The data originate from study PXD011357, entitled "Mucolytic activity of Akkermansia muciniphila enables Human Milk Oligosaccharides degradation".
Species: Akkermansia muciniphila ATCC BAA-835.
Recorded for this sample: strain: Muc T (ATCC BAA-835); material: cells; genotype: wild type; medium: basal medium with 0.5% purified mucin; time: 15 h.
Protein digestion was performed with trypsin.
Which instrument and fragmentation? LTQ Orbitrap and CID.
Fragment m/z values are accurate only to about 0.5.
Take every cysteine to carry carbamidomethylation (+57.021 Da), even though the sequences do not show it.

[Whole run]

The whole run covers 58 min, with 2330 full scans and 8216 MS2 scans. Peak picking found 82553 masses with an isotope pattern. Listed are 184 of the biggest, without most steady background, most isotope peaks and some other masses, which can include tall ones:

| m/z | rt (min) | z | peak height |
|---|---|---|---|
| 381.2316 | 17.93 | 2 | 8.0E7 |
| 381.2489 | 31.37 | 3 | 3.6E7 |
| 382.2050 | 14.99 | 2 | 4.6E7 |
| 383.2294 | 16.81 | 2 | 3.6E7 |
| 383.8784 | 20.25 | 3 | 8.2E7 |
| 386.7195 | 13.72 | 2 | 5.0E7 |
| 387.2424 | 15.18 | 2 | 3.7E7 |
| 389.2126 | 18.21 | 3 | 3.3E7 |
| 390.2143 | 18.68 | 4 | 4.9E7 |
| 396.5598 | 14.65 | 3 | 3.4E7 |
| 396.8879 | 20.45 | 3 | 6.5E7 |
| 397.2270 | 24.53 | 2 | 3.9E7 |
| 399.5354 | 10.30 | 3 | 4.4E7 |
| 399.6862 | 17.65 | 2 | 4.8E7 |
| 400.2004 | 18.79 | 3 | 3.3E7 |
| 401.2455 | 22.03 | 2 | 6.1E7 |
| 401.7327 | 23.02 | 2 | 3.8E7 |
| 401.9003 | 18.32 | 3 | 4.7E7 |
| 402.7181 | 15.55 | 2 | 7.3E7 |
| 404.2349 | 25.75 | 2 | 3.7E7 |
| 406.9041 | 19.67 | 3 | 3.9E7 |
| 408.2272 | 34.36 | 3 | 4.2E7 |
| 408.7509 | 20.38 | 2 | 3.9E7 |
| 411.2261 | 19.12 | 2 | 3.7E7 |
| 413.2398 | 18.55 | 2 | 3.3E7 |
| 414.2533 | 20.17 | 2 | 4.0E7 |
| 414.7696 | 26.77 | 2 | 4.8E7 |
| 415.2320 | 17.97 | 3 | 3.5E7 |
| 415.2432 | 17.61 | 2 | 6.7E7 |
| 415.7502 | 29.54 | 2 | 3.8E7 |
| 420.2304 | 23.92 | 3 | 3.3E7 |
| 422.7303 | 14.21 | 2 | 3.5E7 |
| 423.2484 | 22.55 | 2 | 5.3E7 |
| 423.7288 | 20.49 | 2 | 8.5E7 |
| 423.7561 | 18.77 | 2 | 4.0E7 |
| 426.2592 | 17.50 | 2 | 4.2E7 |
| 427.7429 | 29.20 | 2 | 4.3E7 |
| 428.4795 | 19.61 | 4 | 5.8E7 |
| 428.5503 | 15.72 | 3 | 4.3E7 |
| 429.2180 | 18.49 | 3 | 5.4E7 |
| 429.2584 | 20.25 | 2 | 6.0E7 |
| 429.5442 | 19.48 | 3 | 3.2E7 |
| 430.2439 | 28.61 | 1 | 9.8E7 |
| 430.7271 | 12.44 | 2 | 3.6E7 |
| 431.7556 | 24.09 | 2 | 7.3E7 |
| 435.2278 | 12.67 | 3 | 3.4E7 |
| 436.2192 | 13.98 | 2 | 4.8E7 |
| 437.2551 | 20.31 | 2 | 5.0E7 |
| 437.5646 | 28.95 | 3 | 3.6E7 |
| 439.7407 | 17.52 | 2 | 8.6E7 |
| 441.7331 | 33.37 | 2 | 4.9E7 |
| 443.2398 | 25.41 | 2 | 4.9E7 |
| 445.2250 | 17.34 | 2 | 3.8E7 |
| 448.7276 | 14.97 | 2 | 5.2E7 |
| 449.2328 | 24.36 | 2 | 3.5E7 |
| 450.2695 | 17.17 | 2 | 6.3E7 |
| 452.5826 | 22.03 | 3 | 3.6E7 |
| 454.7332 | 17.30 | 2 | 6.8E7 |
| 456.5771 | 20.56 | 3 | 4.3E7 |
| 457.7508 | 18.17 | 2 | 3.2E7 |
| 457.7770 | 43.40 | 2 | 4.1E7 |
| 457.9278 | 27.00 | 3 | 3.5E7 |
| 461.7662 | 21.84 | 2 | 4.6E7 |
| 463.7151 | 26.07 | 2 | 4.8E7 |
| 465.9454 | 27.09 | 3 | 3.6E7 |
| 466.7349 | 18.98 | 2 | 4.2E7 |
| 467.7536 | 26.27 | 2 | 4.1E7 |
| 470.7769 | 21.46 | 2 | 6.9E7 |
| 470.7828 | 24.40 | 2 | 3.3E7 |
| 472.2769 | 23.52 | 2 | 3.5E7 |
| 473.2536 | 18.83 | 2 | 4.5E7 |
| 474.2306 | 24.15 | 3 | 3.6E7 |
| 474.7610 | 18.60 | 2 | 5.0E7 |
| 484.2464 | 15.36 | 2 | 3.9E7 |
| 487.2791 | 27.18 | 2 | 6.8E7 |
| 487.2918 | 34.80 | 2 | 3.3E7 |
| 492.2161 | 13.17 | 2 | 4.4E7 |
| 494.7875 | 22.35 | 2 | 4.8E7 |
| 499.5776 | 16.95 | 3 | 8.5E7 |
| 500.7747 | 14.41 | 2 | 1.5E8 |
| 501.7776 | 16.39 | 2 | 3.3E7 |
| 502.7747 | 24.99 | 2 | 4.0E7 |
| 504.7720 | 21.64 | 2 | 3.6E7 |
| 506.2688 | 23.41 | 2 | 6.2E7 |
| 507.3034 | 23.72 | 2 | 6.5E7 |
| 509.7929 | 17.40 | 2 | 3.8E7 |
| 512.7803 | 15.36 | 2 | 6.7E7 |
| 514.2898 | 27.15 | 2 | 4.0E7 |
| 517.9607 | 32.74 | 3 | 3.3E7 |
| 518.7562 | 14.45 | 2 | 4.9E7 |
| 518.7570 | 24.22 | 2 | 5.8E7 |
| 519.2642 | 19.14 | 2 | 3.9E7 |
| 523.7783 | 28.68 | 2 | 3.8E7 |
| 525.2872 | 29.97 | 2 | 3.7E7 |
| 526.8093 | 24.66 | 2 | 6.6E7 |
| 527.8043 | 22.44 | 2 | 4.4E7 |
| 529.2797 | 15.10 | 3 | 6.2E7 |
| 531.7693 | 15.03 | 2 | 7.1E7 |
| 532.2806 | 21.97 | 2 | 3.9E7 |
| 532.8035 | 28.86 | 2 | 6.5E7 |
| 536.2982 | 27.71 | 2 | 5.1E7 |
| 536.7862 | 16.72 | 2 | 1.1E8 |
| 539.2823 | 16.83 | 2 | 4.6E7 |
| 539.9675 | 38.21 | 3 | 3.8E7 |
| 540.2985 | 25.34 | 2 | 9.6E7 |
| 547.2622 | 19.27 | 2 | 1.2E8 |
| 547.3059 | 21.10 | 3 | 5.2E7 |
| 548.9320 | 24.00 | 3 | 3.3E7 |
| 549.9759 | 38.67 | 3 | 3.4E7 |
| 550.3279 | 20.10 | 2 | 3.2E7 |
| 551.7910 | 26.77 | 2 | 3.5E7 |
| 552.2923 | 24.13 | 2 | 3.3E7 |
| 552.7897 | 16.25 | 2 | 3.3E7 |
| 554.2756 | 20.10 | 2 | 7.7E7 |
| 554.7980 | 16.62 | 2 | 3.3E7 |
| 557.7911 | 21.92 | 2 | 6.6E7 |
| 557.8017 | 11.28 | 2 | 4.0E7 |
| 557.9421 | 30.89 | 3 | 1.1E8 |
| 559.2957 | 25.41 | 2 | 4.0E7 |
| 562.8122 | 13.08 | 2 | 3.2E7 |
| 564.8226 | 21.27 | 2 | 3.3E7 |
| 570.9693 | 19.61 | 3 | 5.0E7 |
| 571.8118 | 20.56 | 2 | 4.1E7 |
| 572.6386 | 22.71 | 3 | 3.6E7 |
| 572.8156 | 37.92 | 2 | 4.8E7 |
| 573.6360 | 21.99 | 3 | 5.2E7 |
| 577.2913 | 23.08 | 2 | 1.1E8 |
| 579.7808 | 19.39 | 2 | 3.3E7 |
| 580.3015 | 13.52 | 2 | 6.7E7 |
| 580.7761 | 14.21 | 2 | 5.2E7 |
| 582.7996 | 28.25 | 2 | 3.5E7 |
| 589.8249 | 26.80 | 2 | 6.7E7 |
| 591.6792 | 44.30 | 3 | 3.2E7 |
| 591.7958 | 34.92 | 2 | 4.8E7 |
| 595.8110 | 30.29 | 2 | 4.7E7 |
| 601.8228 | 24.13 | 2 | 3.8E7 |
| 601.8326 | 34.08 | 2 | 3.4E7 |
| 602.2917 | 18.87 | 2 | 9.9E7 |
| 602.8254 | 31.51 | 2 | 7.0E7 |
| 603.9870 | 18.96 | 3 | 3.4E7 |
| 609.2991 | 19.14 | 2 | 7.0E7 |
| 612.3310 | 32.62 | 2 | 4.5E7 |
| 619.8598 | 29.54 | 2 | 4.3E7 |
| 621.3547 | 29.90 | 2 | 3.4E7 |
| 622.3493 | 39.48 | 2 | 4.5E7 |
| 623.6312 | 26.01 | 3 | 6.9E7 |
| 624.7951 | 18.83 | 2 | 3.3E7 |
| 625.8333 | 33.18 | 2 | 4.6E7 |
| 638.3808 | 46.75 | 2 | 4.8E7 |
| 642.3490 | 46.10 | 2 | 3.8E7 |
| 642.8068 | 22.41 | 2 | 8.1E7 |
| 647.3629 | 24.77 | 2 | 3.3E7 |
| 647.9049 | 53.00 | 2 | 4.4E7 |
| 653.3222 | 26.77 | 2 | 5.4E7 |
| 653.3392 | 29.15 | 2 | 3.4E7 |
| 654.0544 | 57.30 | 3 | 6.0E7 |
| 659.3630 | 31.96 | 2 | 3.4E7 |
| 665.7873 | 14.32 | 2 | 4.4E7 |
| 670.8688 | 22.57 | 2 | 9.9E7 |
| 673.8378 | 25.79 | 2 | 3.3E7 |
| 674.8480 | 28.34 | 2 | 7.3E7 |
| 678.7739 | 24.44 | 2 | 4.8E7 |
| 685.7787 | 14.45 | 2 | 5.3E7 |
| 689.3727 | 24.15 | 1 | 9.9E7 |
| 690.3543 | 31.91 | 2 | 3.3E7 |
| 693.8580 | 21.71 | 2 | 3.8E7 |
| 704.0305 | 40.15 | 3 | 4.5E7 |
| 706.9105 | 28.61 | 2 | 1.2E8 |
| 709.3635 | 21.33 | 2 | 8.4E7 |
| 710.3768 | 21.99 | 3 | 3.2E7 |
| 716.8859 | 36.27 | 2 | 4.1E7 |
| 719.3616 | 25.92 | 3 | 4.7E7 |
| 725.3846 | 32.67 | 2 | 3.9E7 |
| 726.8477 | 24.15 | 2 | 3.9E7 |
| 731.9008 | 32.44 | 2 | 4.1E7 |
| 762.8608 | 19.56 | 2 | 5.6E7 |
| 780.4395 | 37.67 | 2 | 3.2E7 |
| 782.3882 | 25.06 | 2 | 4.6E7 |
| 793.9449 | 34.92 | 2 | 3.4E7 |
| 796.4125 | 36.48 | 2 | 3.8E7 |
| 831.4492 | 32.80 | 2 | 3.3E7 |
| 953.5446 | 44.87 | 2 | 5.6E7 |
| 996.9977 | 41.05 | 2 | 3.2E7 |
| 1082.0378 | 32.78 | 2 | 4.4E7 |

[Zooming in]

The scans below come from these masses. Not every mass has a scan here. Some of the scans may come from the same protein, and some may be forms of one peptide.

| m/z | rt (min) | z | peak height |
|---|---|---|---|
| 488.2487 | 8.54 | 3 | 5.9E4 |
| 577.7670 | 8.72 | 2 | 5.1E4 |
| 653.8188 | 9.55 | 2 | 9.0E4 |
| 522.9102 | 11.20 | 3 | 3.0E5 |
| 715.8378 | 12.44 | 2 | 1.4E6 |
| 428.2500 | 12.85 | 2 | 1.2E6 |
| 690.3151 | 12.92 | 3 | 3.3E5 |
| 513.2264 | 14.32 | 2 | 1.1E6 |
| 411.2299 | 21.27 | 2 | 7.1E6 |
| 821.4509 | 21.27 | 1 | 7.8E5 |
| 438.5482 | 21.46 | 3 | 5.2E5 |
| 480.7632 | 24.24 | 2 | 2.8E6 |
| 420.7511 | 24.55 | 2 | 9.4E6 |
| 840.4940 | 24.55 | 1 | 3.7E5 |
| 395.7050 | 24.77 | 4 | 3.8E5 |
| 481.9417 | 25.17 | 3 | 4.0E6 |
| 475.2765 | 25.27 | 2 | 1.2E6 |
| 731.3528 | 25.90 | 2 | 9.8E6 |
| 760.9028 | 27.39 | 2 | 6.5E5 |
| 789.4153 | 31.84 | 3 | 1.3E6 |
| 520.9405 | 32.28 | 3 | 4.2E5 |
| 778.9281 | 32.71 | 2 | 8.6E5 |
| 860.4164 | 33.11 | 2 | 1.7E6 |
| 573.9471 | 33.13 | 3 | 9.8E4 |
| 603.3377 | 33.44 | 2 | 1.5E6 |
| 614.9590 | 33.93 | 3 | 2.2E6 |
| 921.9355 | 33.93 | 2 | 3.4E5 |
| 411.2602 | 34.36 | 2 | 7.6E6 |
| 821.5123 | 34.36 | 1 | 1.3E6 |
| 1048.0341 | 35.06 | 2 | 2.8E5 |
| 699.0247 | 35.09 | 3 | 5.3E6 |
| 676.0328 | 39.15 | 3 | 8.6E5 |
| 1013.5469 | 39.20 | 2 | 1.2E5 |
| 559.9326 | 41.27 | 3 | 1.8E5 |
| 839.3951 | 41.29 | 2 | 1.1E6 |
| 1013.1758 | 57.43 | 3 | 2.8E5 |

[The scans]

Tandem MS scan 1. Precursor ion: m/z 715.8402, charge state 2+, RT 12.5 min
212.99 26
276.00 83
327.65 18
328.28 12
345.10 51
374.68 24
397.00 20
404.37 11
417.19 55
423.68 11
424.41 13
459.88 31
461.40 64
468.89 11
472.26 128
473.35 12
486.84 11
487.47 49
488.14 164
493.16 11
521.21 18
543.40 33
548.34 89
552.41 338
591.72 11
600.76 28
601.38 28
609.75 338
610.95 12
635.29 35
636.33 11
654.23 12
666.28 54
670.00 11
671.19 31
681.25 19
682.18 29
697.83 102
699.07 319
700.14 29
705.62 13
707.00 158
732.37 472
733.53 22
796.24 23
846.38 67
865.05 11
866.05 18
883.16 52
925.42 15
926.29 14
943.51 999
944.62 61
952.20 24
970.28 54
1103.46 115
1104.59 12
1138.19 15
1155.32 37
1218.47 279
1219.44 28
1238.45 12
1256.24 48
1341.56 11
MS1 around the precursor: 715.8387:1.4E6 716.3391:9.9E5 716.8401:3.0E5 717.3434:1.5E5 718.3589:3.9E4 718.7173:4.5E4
Peptide: VIDCPNPSSGQTR (confidence 99%)
Protein: Flotillin-like protein FloA (floA, B2UQ16)
Fragment annotation: y2 276.00, y4 461.40, y5 548.34, y6 635.29, y7 732.37, y8 846.38, y9 943.51, y9 2+ 472.26, y10 1103.46, y10 2+ 552.41, y11 1218.47, y11 2+ 609.75, y12 2+ 666.28, b2 212.99, b4 488.14, b6 699.07, b7 796.24, b8 883.16, b9 970.28, b11 1155.32, y10-H2O 2+ 543.40, y11-H2O 2+ 600.76, b6-NH3 682.18, b9-H2O 952.20, a6 671.19, p-H2O 2+ 707.00, y6 iso1 636.33, b6 iso1 700.14, y7 iso1 733.53, y9 iso1 944.62, y10 iso1 1104.59, y11 iso1 1219.44

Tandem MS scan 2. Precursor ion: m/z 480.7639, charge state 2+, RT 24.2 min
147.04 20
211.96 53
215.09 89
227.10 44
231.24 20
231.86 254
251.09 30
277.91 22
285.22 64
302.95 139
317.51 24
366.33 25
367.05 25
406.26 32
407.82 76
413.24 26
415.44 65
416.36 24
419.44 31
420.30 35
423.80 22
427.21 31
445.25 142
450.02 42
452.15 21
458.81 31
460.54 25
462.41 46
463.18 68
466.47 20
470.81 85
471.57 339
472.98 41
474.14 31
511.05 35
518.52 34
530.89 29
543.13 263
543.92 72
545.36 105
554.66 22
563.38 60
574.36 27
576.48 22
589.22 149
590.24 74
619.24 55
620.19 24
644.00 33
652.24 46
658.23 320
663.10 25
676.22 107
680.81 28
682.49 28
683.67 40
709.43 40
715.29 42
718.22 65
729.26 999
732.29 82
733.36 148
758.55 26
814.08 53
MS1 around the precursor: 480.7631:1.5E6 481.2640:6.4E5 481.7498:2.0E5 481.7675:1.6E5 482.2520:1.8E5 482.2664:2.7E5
Peptide: ACAIDLAVK (confidence 99%)
Protein: Flotillin-like protein FloA (floA, B2UQ16)
Fragment annotation: y1 147.04, y5 545.36, y6 658.23, y7 729.26, y8 2+ 445.25, b2 231.86, b3 302.95, b7 715.29, p-H2O 2+ 471.57

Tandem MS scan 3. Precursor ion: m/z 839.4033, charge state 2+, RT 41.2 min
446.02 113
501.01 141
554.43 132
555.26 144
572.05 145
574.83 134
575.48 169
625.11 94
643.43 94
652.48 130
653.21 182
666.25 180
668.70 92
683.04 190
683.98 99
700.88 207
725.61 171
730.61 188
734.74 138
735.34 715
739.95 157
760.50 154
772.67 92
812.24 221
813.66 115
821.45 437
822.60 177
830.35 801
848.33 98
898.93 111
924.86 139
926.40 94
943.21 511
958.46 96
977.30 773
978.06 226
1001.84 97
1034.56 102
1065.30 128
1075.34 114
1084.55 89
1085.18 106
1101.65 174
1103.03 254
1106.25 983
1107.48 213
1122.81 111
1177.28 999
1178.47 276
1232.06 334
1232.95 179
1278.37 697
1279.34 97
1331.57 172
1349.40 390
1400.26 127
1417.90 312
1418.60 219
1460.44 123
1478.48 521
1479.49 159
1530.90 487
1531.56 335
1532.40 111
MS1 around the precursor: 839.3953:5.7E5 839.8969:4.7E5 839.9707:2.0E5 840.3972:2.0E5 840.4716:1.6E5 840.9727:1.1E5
Peptide: AQEATAEEICEWLK (confidence 90%)
Protein: Oxidoreductase domain protein (Amuc_2166, B2UPU5)
Fragment annotation: y3 446.02, y5 735.34, y6 848.33, y7 977.30, y8 1106.25, y9 1177.28, y10 1278.37, y11 1349.40, y12 1478.48, y12 2+ 739.95, b5 501.01, b6 572.05, b9 943.21, b11 1232.06, b13 1531.56, y12-H2O 1460.44, b7-H2O 683.04, b8-H2O 812.24, b10-H2O 1085.18, b12-H2O 1400.26, p-H2O 2+ 830.35, b7-H2O iso1 683.98, y9 iso1 1178.47, b11 iso1 1232.95, y10 iso1 1279.34, y12 iso1 1479.49, b13 iso1 1532.40

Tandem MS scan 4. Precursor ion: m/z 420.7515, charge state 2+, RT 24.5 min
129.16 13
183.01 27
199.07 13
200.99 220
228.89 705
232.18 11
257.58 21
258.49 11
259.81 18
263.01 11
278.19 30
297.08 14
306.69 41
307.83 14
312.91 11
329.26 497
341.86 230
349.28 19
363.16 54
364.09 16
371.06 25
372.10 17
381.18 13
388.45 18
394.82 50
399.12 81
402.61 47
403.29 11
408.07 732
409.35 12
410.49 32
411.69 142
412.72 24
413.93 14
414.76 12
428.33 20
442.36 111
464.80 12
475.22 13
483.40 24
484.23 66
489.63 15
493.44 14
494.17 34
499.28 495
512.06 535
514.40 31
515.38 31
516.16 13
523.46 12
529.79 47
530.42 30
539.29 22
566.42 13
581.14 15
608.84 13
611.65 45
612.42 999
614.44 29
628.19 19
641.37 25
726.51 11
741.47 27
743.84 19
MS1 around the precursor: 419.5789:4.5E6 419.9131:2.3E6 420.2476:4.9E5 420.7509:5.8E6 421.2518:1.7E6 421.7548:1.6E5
Peptide: VELGIPGR (confidence 99%)
Protein: Multifunctional fusion protein (murB, B2UPW2)
Fragment annotation: y3 329.26, y4 442.36, y5 499.28, y6 612.42, y6 2+ 306.69, y7 741.47, b2 228.89, b3 341.86, b4 399.12, b5 512.06, b5-H2O 494.17, a2 200.99, a5 484.23, p-H2O 2+ 411.69

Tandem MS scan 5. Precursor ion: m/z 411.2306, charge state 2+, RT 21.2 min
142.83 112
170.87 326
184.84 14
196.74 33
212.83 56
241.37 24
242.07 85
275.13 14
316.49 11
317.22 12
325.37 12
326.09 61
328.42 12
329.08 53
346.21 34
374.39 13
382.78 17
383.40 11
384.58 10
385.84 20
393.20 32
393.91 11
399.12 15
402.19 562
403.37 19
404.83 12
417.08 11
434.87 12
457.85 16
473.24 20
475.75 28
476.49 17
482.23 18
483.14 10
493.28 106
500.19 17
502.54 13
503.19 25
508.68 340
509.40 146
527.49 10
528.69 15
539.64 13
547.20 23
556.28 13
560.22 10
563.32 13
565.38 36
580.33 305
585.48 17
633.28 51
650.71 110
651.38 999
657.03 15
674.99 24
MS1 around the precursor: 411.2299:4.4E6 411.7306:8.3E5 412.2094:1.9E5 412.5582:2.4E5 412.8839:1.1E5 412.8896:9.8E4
Peptide: GLASFAGAK (confidence 99%)
Protein: Multifunctional fusion protein (murB, B2UPW2)
Fragment annotation: y4 346.21, y5 493.28, y6 580.33, y7 651.38, y7 2+ 326.09, b2 170.87, b3 242.07, b6 547.20, y7-H2O 633.28, a2 142.83, p-H2O 2+ 402.19

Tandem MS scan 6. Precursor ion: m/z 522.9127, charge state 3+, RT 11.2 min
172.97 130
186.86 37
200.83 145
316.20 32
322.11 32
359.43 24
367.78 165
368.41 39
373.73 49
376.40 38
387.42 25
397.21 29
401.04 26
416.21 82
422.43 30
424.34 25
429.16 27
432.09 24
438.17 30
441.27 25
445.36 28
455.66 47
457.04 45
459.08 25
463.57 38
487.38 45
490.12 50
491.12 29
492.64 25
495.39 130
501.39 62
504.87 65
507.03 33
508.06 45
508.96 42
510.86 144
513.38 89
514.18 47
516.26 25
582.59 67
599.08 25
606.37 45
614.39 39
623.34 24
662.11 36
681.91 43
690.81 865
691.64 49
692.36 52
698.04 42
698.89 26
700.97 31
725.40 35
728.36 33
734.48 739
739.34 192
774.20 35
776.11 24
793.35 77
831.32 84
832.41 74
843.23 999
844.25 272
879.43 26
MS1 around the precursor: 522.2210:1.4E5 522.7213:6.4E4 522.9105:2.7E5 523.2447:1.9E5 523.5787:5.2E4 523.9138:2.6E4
Peptide: VSGCDRVTSAETER (confidence 90%)
Protein: Multifunctional fusion protein (murB, B2UPW2)
Fragment annotation: y6 692.36, y7 793.35, y7 2+ 397.21, y12 2+ 690.81, y13 2+ 734.48

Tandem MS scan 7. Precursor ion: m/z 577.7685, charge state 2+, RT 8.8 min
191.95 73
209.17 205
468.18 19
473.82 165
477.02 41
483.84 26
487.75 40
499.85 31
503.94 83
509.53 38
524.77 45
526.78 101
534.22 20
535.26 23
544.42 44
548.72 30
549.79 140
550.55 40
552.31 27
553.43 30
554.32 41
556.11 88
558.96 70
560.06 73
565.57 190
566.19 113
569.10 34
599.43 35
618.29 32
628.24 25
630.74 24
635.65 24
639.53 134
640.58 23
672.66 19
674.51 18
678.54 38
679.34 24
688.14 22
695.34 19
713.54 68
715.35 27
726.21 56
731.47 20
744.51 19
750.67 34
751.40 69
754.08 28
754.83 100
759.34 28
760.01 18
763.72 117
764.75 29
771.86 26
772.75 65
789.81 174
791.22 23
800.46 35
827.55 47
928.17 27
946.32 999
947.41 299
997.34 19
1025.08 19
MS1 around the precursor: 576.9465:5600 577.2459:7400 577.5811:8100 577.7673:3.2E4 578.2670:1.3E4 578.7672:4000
Peptide: AHPGAEDVCAK (confidence 60%); or anything else (confidence 40%)
Protein: Multifunctional fusion protein (murB, B2UPW2), if the peptide is right
Fragment annotation: y9 946.32, y9 2+ 473.82, b2 209.17, b8-H2O 759.34, a6 535.26, y9 iso1 947.41

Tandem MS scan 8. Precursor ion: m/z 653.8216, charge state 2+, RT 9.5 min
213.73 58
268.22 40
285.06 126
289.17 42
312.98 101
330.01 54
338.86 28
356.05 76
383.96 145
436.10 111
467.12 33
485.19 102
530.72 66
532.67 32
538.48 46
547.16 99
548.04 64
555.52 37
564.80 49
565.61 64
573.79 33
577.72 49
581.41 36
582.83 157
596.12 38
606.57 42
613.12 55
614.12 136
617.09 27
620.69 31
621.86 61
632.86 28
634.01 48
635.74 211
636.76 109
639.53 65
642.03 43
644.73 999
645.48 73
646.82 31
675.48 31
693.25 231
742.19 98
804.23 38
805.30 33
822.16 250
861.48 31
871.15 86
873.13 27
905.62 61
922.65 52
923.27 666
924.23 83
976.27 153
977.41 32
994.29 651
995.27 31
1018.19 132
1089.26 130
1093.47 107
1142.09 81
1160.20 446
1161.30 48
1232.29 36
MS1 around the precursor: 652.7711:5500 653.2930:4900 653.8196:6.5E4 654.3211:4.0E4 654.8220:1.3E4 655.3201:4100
Peptide: AAAVATEQEM[+15.9949]AAK (confidence 99%)
Protein: Flotillin-like protein FloA (floA, B2UQ16)
Fragment annotation: y3 289.17, y4 436.10, y6 693.25, y7 822.16, y8 923.27, y9 994.29, y10 1093.47, y11 2+ 582.83, b4 312.98, b5 383.96, b6 485.19, b7 614.12, b8 742.19, b9 871.15, b10 1018.19, b11 1089.26, b12 1160.20, y7-H2O 804.23, y9-H2O 976.27, b6-H2O 467.12, b7-H2O 596.12, a4 285.06, a5 356.05, y10 2+ or y5-H2O 547.16, p-H2O 2+ 644.73, y8 iso1 924.23, y9-H2O iso1 977.41, y9 iso1 995.27, b12 iso1 1161.30

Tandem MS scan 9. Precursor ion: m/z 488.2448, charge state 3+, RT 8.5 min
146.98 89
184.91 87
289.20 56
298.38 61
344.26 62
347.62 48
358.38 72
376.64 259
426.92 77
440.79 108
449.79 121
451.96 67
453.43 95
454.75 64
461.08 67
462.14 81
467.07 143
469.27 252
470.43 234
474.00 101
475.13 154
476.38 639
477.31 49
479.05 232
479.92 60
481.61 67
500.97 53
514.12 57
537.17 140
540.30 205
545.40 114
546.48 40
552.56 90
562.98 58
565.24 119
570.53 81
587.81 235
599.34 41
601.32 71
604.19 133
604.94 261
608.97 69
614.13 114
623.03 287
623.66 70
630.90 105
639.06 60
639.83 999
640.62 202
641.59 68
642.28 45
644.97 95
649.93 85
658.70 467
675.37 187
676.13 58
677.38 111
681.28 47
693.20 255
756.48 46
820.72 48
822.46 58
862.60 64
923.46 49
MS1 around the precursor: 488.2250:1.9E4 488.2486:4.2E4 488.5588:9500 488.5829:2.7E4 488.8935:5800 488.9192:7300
Compared with scan 8, this peptide measures about 156.08 Da heavier. Shared peaks include scan 8's y3, y6, y7 and y8. Shifted by that mass: scan 8's b4 to 469.27 (b5 here), b5 to 540.30 (b6 here).
Peptide: RAAAVATEQEM[+15.9949]AAK (confidence 90%)
Protein: Flotillin-like protein FloA (floA, B2UQ16)
Fragment annotation: y1 146.98, y3 289.20, y5 565.24, y6 693.20, y7 822.46, y8 923.46, y8 2+ 462.14, b5 469.27, b6 540.30, b9 2+ 449.79, b11 2+ 587.81, b13 2+ 658.70, y6-H2O 675.37, y8-H2O 2+ 453.43, y13-H2O 2+ 644.97, b8-H2O 2+ 376.64, b9-H2O 2+ 440.79, b13-H2O 2+ 649.93

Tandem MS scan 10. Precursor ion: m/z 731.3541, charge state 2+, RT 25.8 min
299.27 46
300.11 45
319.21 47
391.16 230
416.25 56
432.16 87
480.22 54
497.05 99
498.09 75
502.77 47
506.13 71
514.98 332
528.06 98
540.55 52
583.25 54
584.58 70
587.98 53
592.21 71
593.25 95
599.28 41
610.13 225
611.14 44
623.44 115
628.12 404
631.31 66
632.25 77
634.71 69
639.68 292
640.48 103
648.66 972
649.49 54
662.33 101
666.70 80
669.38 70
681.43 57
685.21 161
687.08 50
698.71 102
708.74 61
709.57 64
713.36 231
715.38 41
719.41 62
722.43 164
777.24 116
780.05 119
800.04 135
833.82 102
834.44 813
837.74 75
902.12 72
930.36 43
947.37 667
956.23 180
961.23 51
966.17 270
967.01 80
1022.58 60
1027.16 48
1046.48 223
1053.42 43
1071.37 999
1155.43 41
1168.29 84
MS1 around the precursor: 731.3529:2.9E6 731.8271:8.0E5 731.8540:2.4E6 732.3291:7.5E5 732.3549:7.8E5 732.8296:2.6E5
Peptide: SEAQVIGDRDPQF (confidence 99%)
Protein: Multifunctional fusion protein (murB, B2UPW2)
Fragment annotation: y3 391.16, y4 506.13, y5 662.33, y6 777.24, y7 834.44, y8 947.37, y9 1046.48, y11 2+ 623.44, b4 416.25, b5 514.98, b6 628.12, b7 685.21, b8 800.04, b9 956.23, b10 1071.37, b11 1168.29, b12 2+ 648.66, y8-NH3 930.36, b5-H2O 497.05, b6-H2O 610.13, b10-H2O 1053.42, p-H2O 2+ 722.43

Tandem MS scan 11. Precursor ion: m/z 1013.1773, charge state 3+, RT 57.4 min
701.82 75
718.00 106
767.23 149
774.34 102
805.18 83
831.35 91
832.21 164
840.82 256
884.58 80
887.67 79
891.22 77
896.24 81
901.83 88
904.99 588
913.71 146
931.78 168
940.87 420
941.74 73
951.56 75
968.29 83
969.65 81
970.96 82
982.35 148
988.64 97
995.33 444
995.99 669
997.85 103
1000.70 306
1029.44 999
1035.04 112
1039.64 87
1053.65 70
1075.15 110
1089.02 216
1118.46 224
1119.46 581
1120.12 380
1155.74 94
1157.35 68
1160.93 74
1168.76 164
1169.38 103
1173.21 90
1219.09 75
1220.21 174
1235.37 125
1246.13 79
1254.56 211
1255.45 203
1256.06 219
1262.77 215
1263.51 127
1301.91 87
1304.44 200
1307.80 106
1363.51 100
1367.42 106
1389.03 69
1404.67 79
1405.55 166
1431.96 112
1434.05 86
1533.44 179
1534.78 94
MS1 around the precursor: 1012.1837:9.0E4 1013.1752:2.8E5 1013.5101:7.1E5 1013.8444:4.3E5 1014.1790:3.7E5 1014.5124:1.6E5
Peptide: SIPDLVHNFVLQAVFEAQPAPAEEMER (confidence 99%)
Protein: Multifunctional fusion protein (murB, B2UPW2)
Fragment annotation: y9 1029.44, y10 1157.35, y16 2+ 901.83, b13 2+ 718.00, b15 2+ 840.82, b17 2+ 940.87, b19 2+ 1053.65, b20 2+ 1089.02, b22 2+ 1173.21, b18-H2O 2+ 995.99

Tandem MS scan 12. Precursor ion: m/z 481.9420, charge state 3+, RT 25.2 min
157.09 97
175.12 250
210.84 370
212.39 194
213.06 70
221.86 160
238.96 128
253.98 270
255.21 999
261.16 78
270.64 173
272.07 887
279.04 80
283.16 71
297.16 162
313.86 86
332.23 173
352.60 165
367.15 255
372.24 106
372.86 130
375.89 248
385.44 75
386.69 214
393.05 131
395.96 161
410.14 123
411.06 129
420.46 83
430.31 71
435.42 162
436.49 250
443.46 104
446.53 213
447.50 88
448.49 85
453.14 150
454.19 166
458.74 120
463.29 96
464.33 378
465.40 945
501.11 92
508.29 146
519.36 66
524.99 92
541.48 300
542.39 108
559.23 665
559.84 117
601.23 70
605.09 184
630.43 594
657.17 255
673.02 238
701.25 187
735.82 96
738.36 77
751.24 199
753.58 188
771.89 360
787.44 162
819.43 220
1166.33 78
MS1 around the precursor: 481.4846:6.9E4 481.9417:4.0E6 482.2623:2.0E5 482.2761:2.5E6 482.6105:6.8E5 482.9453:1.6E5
Peptide: RAECLAAILNGKK (confidence 99%)
Protein: Multifunctional fusion protein (murB, B2UPW2)
Fragment annotation: y3 332.23, y5 559.23, y7 2+ 372.24, y8 3+ 272.07, y9 2+ 464.33, y12 3+ 430.31, b5 630.43, b6 701.25, b7 2+ 386.69, b8 2+ 443.46, y5-H2O 541.48, y5-H2O iso1 542.39

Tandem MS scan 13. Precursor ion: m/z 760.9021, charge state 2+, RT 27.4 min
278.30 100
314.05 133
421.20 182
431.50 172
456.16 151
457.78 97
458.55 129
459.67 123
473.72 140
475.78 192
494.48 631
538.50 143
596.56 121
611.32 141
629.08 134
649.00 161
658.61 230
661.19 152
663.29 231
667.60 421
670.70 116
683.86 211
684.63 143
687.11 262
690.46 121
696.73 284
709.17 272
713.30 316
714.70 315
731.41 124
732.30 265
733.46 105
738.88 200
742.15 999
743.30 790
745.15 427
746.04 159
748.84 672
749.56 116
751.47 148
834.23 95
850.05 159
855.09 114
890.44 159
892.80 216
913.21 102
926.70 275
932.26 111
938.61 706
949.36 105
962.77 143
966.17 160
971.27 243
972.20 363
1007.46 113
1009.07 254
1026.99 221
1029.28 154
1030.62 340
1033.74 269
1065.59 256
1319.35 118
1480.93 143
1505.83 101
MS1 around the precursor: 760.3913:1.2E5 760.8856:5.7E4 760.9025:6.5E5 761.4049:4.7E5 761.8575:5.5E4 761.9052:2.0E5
Peptide: VGEGIVSAVGSAPSYK (confidence 90%)
Protein: Flotillin-like protein FloA (floA, B2UQ16)
Fragment annotation: y4 494.48, y7 709.17, y11 1065.59, b5 456.16, b8 713.30, y10-NH3 949.36, b11-H2O 938.61

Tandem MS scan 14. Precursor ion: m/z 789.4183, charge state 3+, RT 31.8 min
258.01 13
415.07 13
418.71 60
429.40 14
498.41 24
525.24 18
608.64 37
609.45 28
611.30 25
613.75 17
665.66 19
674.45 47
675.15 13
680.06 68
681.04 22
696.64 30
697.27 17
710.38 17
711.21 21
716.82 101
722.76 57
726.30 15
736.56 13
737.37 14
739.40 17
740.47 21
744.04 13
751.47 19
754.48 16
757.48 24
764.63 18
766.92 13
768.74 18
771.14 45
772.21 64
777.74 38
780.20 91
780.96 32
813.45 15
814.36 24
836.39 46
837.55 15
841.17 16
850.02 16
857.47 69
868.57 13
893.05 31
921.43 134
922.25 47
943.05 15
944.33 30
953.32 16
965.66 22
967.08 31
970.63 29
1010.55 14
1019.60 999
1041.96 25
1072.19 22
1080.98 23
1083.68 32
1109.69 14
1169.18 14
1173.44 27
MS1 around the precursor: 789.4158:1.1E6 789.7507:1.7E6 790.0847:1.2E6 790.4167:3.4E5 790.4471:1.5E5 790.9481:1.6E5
Peptide: LSQPVGASAGCIFKNPPEIPAGR (confidence 99%)
Protein: Multifunctional fusion protein (murB, B2UPW2)
Fragment annotation: y8 836.39, y8 2+ 418.71, y16 2+ 857.47, y17 2+ 893.05, y18 2+ 921.43, y20 2+ 1019.60, y21 2+ 1083.68, b8 740.47, y21-H2O 3+ 716.82, y8 iso1 837.55

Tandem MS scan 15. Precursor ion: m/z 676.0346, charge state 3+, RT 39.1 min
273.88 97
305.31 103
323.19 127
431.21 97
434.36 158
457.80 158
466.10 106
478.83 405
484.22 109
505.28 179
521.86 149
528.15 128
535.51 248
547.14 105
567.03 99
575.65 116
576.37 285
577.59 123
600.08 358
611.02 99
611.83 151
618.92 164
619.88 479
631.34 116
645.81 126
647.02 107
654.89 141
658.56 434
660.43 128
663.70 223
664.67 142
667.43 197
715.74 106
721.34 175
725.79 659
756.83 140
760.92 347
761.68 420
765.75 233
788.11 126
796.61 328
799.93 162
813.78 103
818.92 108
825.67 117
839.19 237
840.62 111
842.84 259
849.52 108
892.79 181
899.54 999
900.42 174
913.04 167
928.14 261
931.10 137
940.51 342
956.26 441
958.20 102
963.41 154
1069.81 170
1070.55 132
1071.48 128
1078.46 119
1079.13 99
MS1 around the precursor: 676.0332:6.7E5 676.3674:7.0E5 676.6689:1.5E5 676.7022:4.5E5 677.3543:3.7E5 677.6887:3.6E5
Peptide: DILDENTRLPALVAASAEK (confidence 99%)
Protein: Phospholipid/glycerol acyltransferase (Amuc_0593, B2UPF3)
Fragment annotation: y4 434.36, y5 505.28, y6 576.37, y10 2+ 478.83, y11 1069.81, y11 2+ 535.51, y14 2+ 721.34, y17 2+ 899.54, y17 3+ 600.08, y18 2+ 956.26, b9 1070.55, b11 2+ 619.88, b13 2+ 725.79, b14 2+ 761.68, b16 2+ 840.62, b18 2+ 940.51

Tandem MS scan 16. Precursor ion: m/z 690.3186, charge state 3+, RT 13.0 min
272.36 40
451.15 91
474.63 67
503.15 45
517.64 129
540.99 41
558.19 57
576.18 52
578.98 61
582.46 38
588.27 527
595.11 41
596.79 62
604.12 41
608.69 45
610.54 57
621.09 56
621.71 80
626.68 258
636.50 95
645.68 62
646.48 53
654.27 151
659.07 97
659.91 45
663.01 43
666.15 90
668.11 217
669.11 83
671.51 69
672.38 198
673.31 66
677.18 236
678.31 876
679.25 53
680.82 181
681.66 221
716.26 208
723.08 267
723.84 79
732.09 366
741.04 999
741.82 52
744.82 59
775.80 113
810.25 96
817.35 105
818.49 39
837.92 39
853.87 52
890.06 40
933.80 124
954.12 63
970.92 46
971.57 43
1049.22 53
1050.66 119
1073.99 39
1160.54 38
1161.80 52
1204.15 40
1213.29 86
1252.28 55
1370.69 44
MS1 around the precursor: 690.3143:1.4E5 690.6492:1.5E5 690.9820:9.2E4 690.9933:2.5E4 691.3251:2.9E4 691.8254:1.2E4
Peptide: unassigned

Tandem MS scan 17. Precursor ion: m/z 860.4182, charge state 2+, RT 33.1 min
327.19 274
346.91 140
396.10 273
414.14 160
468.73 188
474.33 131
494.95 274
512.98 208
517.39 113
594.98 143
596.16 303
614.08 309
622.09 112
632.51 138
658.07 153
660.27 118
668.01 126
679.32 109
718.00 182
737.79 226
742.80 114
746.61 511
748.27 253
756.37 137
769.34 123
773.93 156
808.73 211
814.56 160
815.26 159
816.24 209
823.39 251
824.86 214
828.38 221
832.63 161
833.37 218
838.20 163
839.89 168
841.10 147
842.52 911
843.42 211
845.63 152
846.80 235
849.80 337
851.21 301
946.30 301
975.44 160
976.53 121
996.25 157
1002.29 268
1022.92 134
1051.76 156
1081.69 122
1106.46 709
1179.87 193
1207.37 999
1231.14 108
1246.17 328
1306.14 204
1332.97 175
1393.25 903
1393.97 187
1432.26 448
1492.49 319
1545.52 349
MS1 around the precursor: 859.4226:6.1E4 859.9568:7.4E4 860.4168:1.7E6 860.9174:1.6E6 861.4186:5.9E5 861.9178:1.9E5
Peptide: NLVSVTCLDEDGEIR (confidence 99%)
Protein: Multifunctional fusion protein (murB, B2UPW2)
Fragment annotation: y6 718.00, y7 833.37, y8 946.30, y9 1106.46, y10 1207.37, y12 1393.25, y13 1492.49, y13 2+ 746.61, b3 327.19, b4 414.14, b5 512.98, b6 614.08, b9 1002.29, b11 1246.17, b13 1432.26, b14 1545.52, y7-H2O 815.26, y7-NH3 816.24, b4-H2O 396.10, b6-H2O 596.16, p-H2O 2+ 851.21

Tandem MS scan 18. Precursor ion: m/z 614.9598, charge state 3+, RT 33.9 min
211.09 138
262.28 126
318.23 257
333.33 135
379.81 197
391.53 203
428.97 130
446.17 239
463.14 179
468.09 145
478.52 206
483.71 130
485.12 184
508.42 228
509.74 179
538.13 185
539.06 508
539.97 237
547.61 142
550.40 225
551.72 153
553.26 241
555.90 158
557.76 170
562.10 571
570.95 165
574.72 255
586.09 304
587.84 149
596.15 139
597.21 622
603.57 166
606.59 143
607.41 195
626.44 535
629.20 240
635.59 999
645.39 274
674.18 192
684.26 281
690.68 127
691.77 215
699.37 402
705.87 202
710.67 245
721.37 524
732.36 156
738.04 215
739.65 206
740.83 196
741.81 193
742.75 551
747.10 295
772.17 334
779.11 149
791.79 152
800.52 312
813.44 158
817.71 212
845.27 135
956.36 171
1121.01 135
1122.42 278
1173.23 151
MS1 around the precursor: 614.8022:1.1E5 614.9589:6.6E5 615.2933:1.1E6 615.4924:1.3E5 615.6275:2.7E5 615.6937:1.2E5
Peptide: DKESGSQENFFQLASR (confidence 90%)
Protein: Phospholipid/glycerol acyltransferase (Amuc_0593, B2UPF3)
Fragment annotation: y2 262.28, y3 333.33, y4 446.17, y6 721.37, y14 2+ 800.52, b7 732.36, b10 1122.42, b10 2+ 562.10, b11 2+ 635.59, b12 2+ 699.37, b11-H2O 2+ 626.44

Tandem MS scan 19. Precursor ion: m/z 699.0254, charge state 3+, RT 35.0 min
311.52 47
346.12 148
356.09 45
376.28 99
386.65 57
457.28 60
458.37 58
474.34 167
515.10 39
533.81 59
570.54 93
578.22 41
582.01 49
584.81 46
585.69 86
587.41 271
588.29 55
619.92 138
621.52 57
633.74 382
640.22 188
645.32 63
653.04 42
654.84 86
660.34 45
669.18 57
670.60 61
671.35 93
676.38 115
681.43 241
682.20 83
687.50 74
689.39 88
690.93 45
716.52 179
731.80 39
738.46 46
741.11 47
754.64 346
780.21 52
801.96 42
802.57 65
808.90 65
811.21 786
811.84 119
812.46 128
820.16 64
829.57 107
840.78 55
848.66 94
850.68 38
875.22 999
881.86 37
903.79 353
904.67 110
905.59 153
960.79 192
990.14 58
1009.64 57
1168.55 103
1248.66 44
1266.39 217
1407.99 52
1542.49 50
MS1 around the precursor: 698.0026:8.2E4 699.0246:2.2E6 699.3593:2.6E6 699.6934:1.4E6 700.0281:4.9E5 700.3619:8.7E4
Peptide: GAVIHPSGGEFDVLEIQGNR (confidence 99%)
Protein: Multifunctional fusion protein (murB, B2UPW2)
Fragment annotation: y3 346.12, y4 474.34, y5 587.41, y6 716.52, y7 829.57, y11 2+ 660.34, y16 3+ 585.69, b10 905.59, b13 2+ 633.74, b15 2+ 754.64, b16 2+ 811.21, b17 2+ 875.22, b18 2+ 903.79, y4-NH3 457.28, y7-NH3 812.46, b13-H2O 1248.66, b14-H2O 2+ 681.43, b16-H2O 2+ 802.57, y5 iso1 588.29

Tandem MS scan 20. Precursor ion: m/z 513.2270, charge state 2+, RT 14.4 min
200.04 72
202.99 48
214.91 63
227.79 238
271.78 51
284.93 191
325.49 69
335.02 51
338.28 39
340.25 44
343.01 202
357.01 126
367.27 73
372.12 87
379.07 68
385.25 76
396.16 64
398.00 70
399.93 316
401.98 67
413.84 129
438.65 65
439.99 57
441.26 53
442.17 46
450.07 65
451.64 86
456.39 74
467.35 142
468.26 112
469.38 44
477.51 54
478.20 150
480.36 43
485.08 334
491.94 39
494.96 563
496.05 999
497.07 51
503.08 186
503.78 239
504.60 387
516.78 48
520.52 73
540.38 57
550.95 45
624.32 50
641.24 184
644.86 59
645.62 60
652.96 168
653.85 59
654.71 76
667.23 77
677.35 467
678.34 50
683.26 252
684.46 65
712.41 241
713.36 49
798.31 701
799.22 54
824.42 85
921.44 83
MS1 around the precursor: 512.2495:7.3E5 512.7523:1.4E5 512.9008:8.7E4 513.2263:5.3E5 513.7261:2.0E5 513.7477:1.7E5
Peptide: NLDYGQCR (confidence 95%)
Protein: Phosphoenolpyruvate-protein phosphotransferase (Amuc_1756, B2UML8)
Fragment annotation: y2 335.02, y5 683.26, y6 798.31, y6 2+ 399.93, b3 343.01, y4-NH3 503.08, a2 200.04, a4 478.20, y6 iso1 799.22

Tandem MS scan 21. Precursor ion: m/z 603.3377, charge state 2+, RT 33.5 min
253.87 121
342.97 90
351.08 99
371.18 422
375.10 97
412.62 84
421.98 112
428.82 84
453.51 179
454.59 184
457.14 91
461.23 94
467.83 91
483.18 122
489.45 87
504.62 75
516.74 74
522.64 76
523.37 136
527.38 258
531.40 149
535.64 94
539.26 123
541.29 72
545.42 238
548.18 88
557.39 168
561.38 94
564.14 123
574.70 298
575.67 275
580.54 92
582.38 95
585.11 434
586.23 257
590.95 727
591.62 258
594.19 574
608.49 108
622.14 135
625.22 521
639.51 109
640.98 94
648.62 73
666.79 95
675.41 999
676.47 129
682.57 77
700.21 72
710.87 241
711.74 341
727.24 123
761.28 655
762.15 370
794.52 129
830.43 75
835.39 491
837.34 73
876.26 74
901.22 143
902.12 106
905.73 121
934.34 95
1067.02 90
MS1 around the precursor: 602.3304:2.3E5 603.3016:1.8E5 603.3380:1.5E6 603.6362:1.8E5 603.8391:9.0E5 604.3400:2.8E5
Peptide: ATVVPVYFPGR (confidence 55%); or anything else (confidence 45%)
Protein: Phospholipid/glycerol acyltransferase (Amuc_0593, B2UPF3), if the peptide is right
Fragment annotation: y5 639.51, y7 835.39, y8 934.34, y8 2+ 467.83, b4 371.18, p-H2O 2+ 594.19

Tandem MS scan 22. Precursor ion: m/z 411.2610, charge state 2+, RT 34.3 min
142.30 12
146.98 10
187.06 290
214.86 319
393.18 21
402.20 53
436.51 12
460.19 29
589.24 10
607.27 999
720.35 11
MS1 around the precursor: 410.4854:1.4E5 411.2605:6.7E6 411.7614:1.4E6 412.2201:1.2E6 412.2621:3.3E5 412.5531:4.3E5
Peptide: TLFTVLK (confidence 99%)
Protein: Multifunctional fusion protein (murB, B2UPW2)
Fragment annotation: y1 146.98, y4 460.19, y5 607.27, y6 720.35, b2 214.86, y5-H2O 589.24, a2 187.06, p-H2O 2+ 402.20

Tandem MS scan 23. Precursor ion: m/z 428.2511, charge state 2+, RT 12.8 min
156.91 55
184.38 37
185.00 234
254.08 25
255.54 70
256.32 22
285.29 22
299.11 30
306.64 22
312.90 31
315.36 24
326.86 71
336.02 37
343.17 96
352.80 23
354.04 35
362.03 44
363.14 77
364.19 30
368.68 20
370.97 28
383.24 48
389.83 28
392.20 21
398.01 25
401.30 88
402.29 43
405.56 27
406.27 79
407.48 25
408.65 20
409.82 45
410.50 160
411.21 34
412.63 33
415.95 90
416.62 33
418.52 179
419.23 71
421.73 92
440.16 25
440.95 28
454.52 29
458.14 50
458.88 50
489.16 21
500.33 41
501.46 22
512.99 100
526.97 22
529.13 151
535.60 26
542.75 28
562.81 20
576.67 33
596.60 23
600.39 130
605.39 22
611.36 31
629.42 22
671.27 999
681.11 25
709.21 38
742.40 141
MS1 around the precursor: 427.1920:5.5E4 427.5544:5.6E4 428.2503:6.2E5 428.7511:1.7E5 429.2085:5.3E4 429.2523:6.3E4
Peptide: IAAAADPVK (confidence 99%)
Protein: Oxidoreductase domain protein (Amuc_2166, B2UPU5)
Fragment annotation: y3 343.17, y4 458.14, y5 529.13, y6 600.39, y7 671.27, y8 742.40, b2 185.00, b5 398.01, b6 512.99, b8 709.21, y4-H2O 440.16

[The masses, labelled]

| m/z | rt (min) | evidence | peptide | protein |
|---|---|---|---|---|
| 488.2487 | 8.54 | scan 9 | RAAAVATEQEM[+15.9949]AAK | floA |
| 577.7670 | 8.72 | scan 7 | AHPGAEDVCAK (uncertain) | murB, if the peptide is right |
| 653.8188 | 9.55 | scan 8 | AAAVATEQEM[+15.9949]AAK | floA |
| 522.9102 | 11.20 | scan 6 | VSGCDRVTSAETER | murB |
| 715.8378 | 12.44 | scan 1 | VIDCPNPSSGQTR | floA |
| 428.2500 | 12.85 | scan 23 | IAAAADPVK | Oxidoreductase domain protein (B2UPU5) |
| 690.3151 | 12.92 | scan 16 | unlabelled | - |
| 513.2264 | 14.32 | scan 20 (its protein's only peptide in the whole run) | NLDYGQCR | Phosphoenolpyruvate-protein phosphotransferase (B2UML8) (rests on one peptide) |
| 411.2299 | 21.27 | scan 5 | GLASFAGAK | murB |
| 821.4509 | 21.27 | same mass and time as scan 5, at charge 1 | GLASFAGAK | murB |
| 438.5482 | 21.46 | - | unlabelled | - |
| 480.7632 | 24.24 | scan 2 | ACAIDLAVK | floA |
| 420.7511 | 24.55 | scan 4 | VELGIPGR | murB |
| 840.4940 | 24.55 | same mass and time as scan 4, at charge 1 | VELGIPGR | murB |
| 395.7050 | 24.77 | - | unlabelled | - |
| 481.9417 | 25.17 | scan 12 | RAECLAAILNGKK | murB |
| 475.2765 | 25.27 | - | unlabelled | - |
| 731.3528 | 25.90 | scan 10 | SEAQVIGDRDPQF | murB |
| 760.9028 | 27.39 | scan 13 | VGEGIVSAVGSAPSYK | floA |
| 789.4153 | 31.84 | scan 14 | LSQPVGASAGCIFKNPPEIPAGR | murB |
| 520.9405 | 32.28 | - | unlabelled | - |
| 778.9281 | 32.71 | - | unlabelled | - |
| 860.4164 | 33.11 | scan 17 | NLVSVTCLDEDGEIR | murB |
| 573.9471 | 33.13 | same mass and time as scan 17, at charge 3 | NLVSVTCLDEDGEIR | murB |
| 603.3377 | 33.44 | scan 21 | ATVVPVYFPGR (uncertain) | Phospholipid/glycerol acyltransferase (B2UPF3), if the peptide is right |
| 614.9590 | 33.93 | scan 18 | DKESGSQENFFQLASR | Phospholipid/glycerol acyltransferase (B2UPF3) |
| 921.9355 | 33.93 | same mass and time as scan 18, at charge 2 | DKESGSQENFFQLASR | Phospholipid/glycerol acyltransferase (B2UPF3) |
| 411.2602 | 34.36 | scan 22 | TLFTVLK | murB |
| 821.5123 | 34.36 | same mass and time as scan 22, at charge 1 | TLFTVLK | murB |
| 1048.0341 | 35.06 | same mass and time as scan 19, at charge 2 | GAVIHPSGGEFDVLEIQGNR | murB |
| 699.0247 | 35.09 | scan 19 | GAVIHPSGGEFDVLEIQGNR | murB |
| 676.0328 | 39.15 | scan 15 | DILDENTRLPALVAASAEK | Phospholipid/glycerol acyltransferase (B2UPF3) |
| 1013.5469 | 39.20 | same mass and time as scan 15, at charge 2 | DILDENTRLPALVAASAEK | Phospholipid/glycerol acyltransferase (B2UPF3) |
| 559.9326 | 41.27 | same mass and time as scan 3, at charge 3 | AQEATAEEICEWLK | Oxidoreductase domain protein (B2UPU5) |
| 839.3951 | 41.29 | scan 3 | AQEATAEEICEWLK | Oxidoreductase domain protein (B2UPU5) |
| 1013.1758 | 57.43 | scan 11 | SIPDLVHNFVLQAVFEAQPAPAEEMER | murB |

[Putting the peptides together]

- Scans 1, 2, 8, 9 and 13: 5 peptides of Flotillin-like protein FloA (floA, B2UQ16). These scans cover residues 120-128, 146-158, 197-212 and 276-289 of its 349 residues.
- Scans 3 and 23: 2 peptides of Oxidoreductase domain protein (Amuc_2166, B2UPU5). These scans cover residues 34-42 and 268-281 of its 440 residues.
- Scans 4, 5, 6, 10, 11, 12, 14, 17, 19 and 22: 10 peptides of Multifunctional fusion protein (murB, B2UPW2). These scans cover residues 42-55, 104-116, 262-268, 276-283, 309-317, 539-558, 610-624, 637-663, 674-696 and 753-765 of its 765 residues. Scan 7 may belong here too.
- Scans 15 and 18: 2 peptides of Phospholipid/glycerol acyltransferase (Amuc_0593, B2UPF3). These scans cover residues 14-32 and 49-64 of its 613 residues. Scan 21 may belong here too.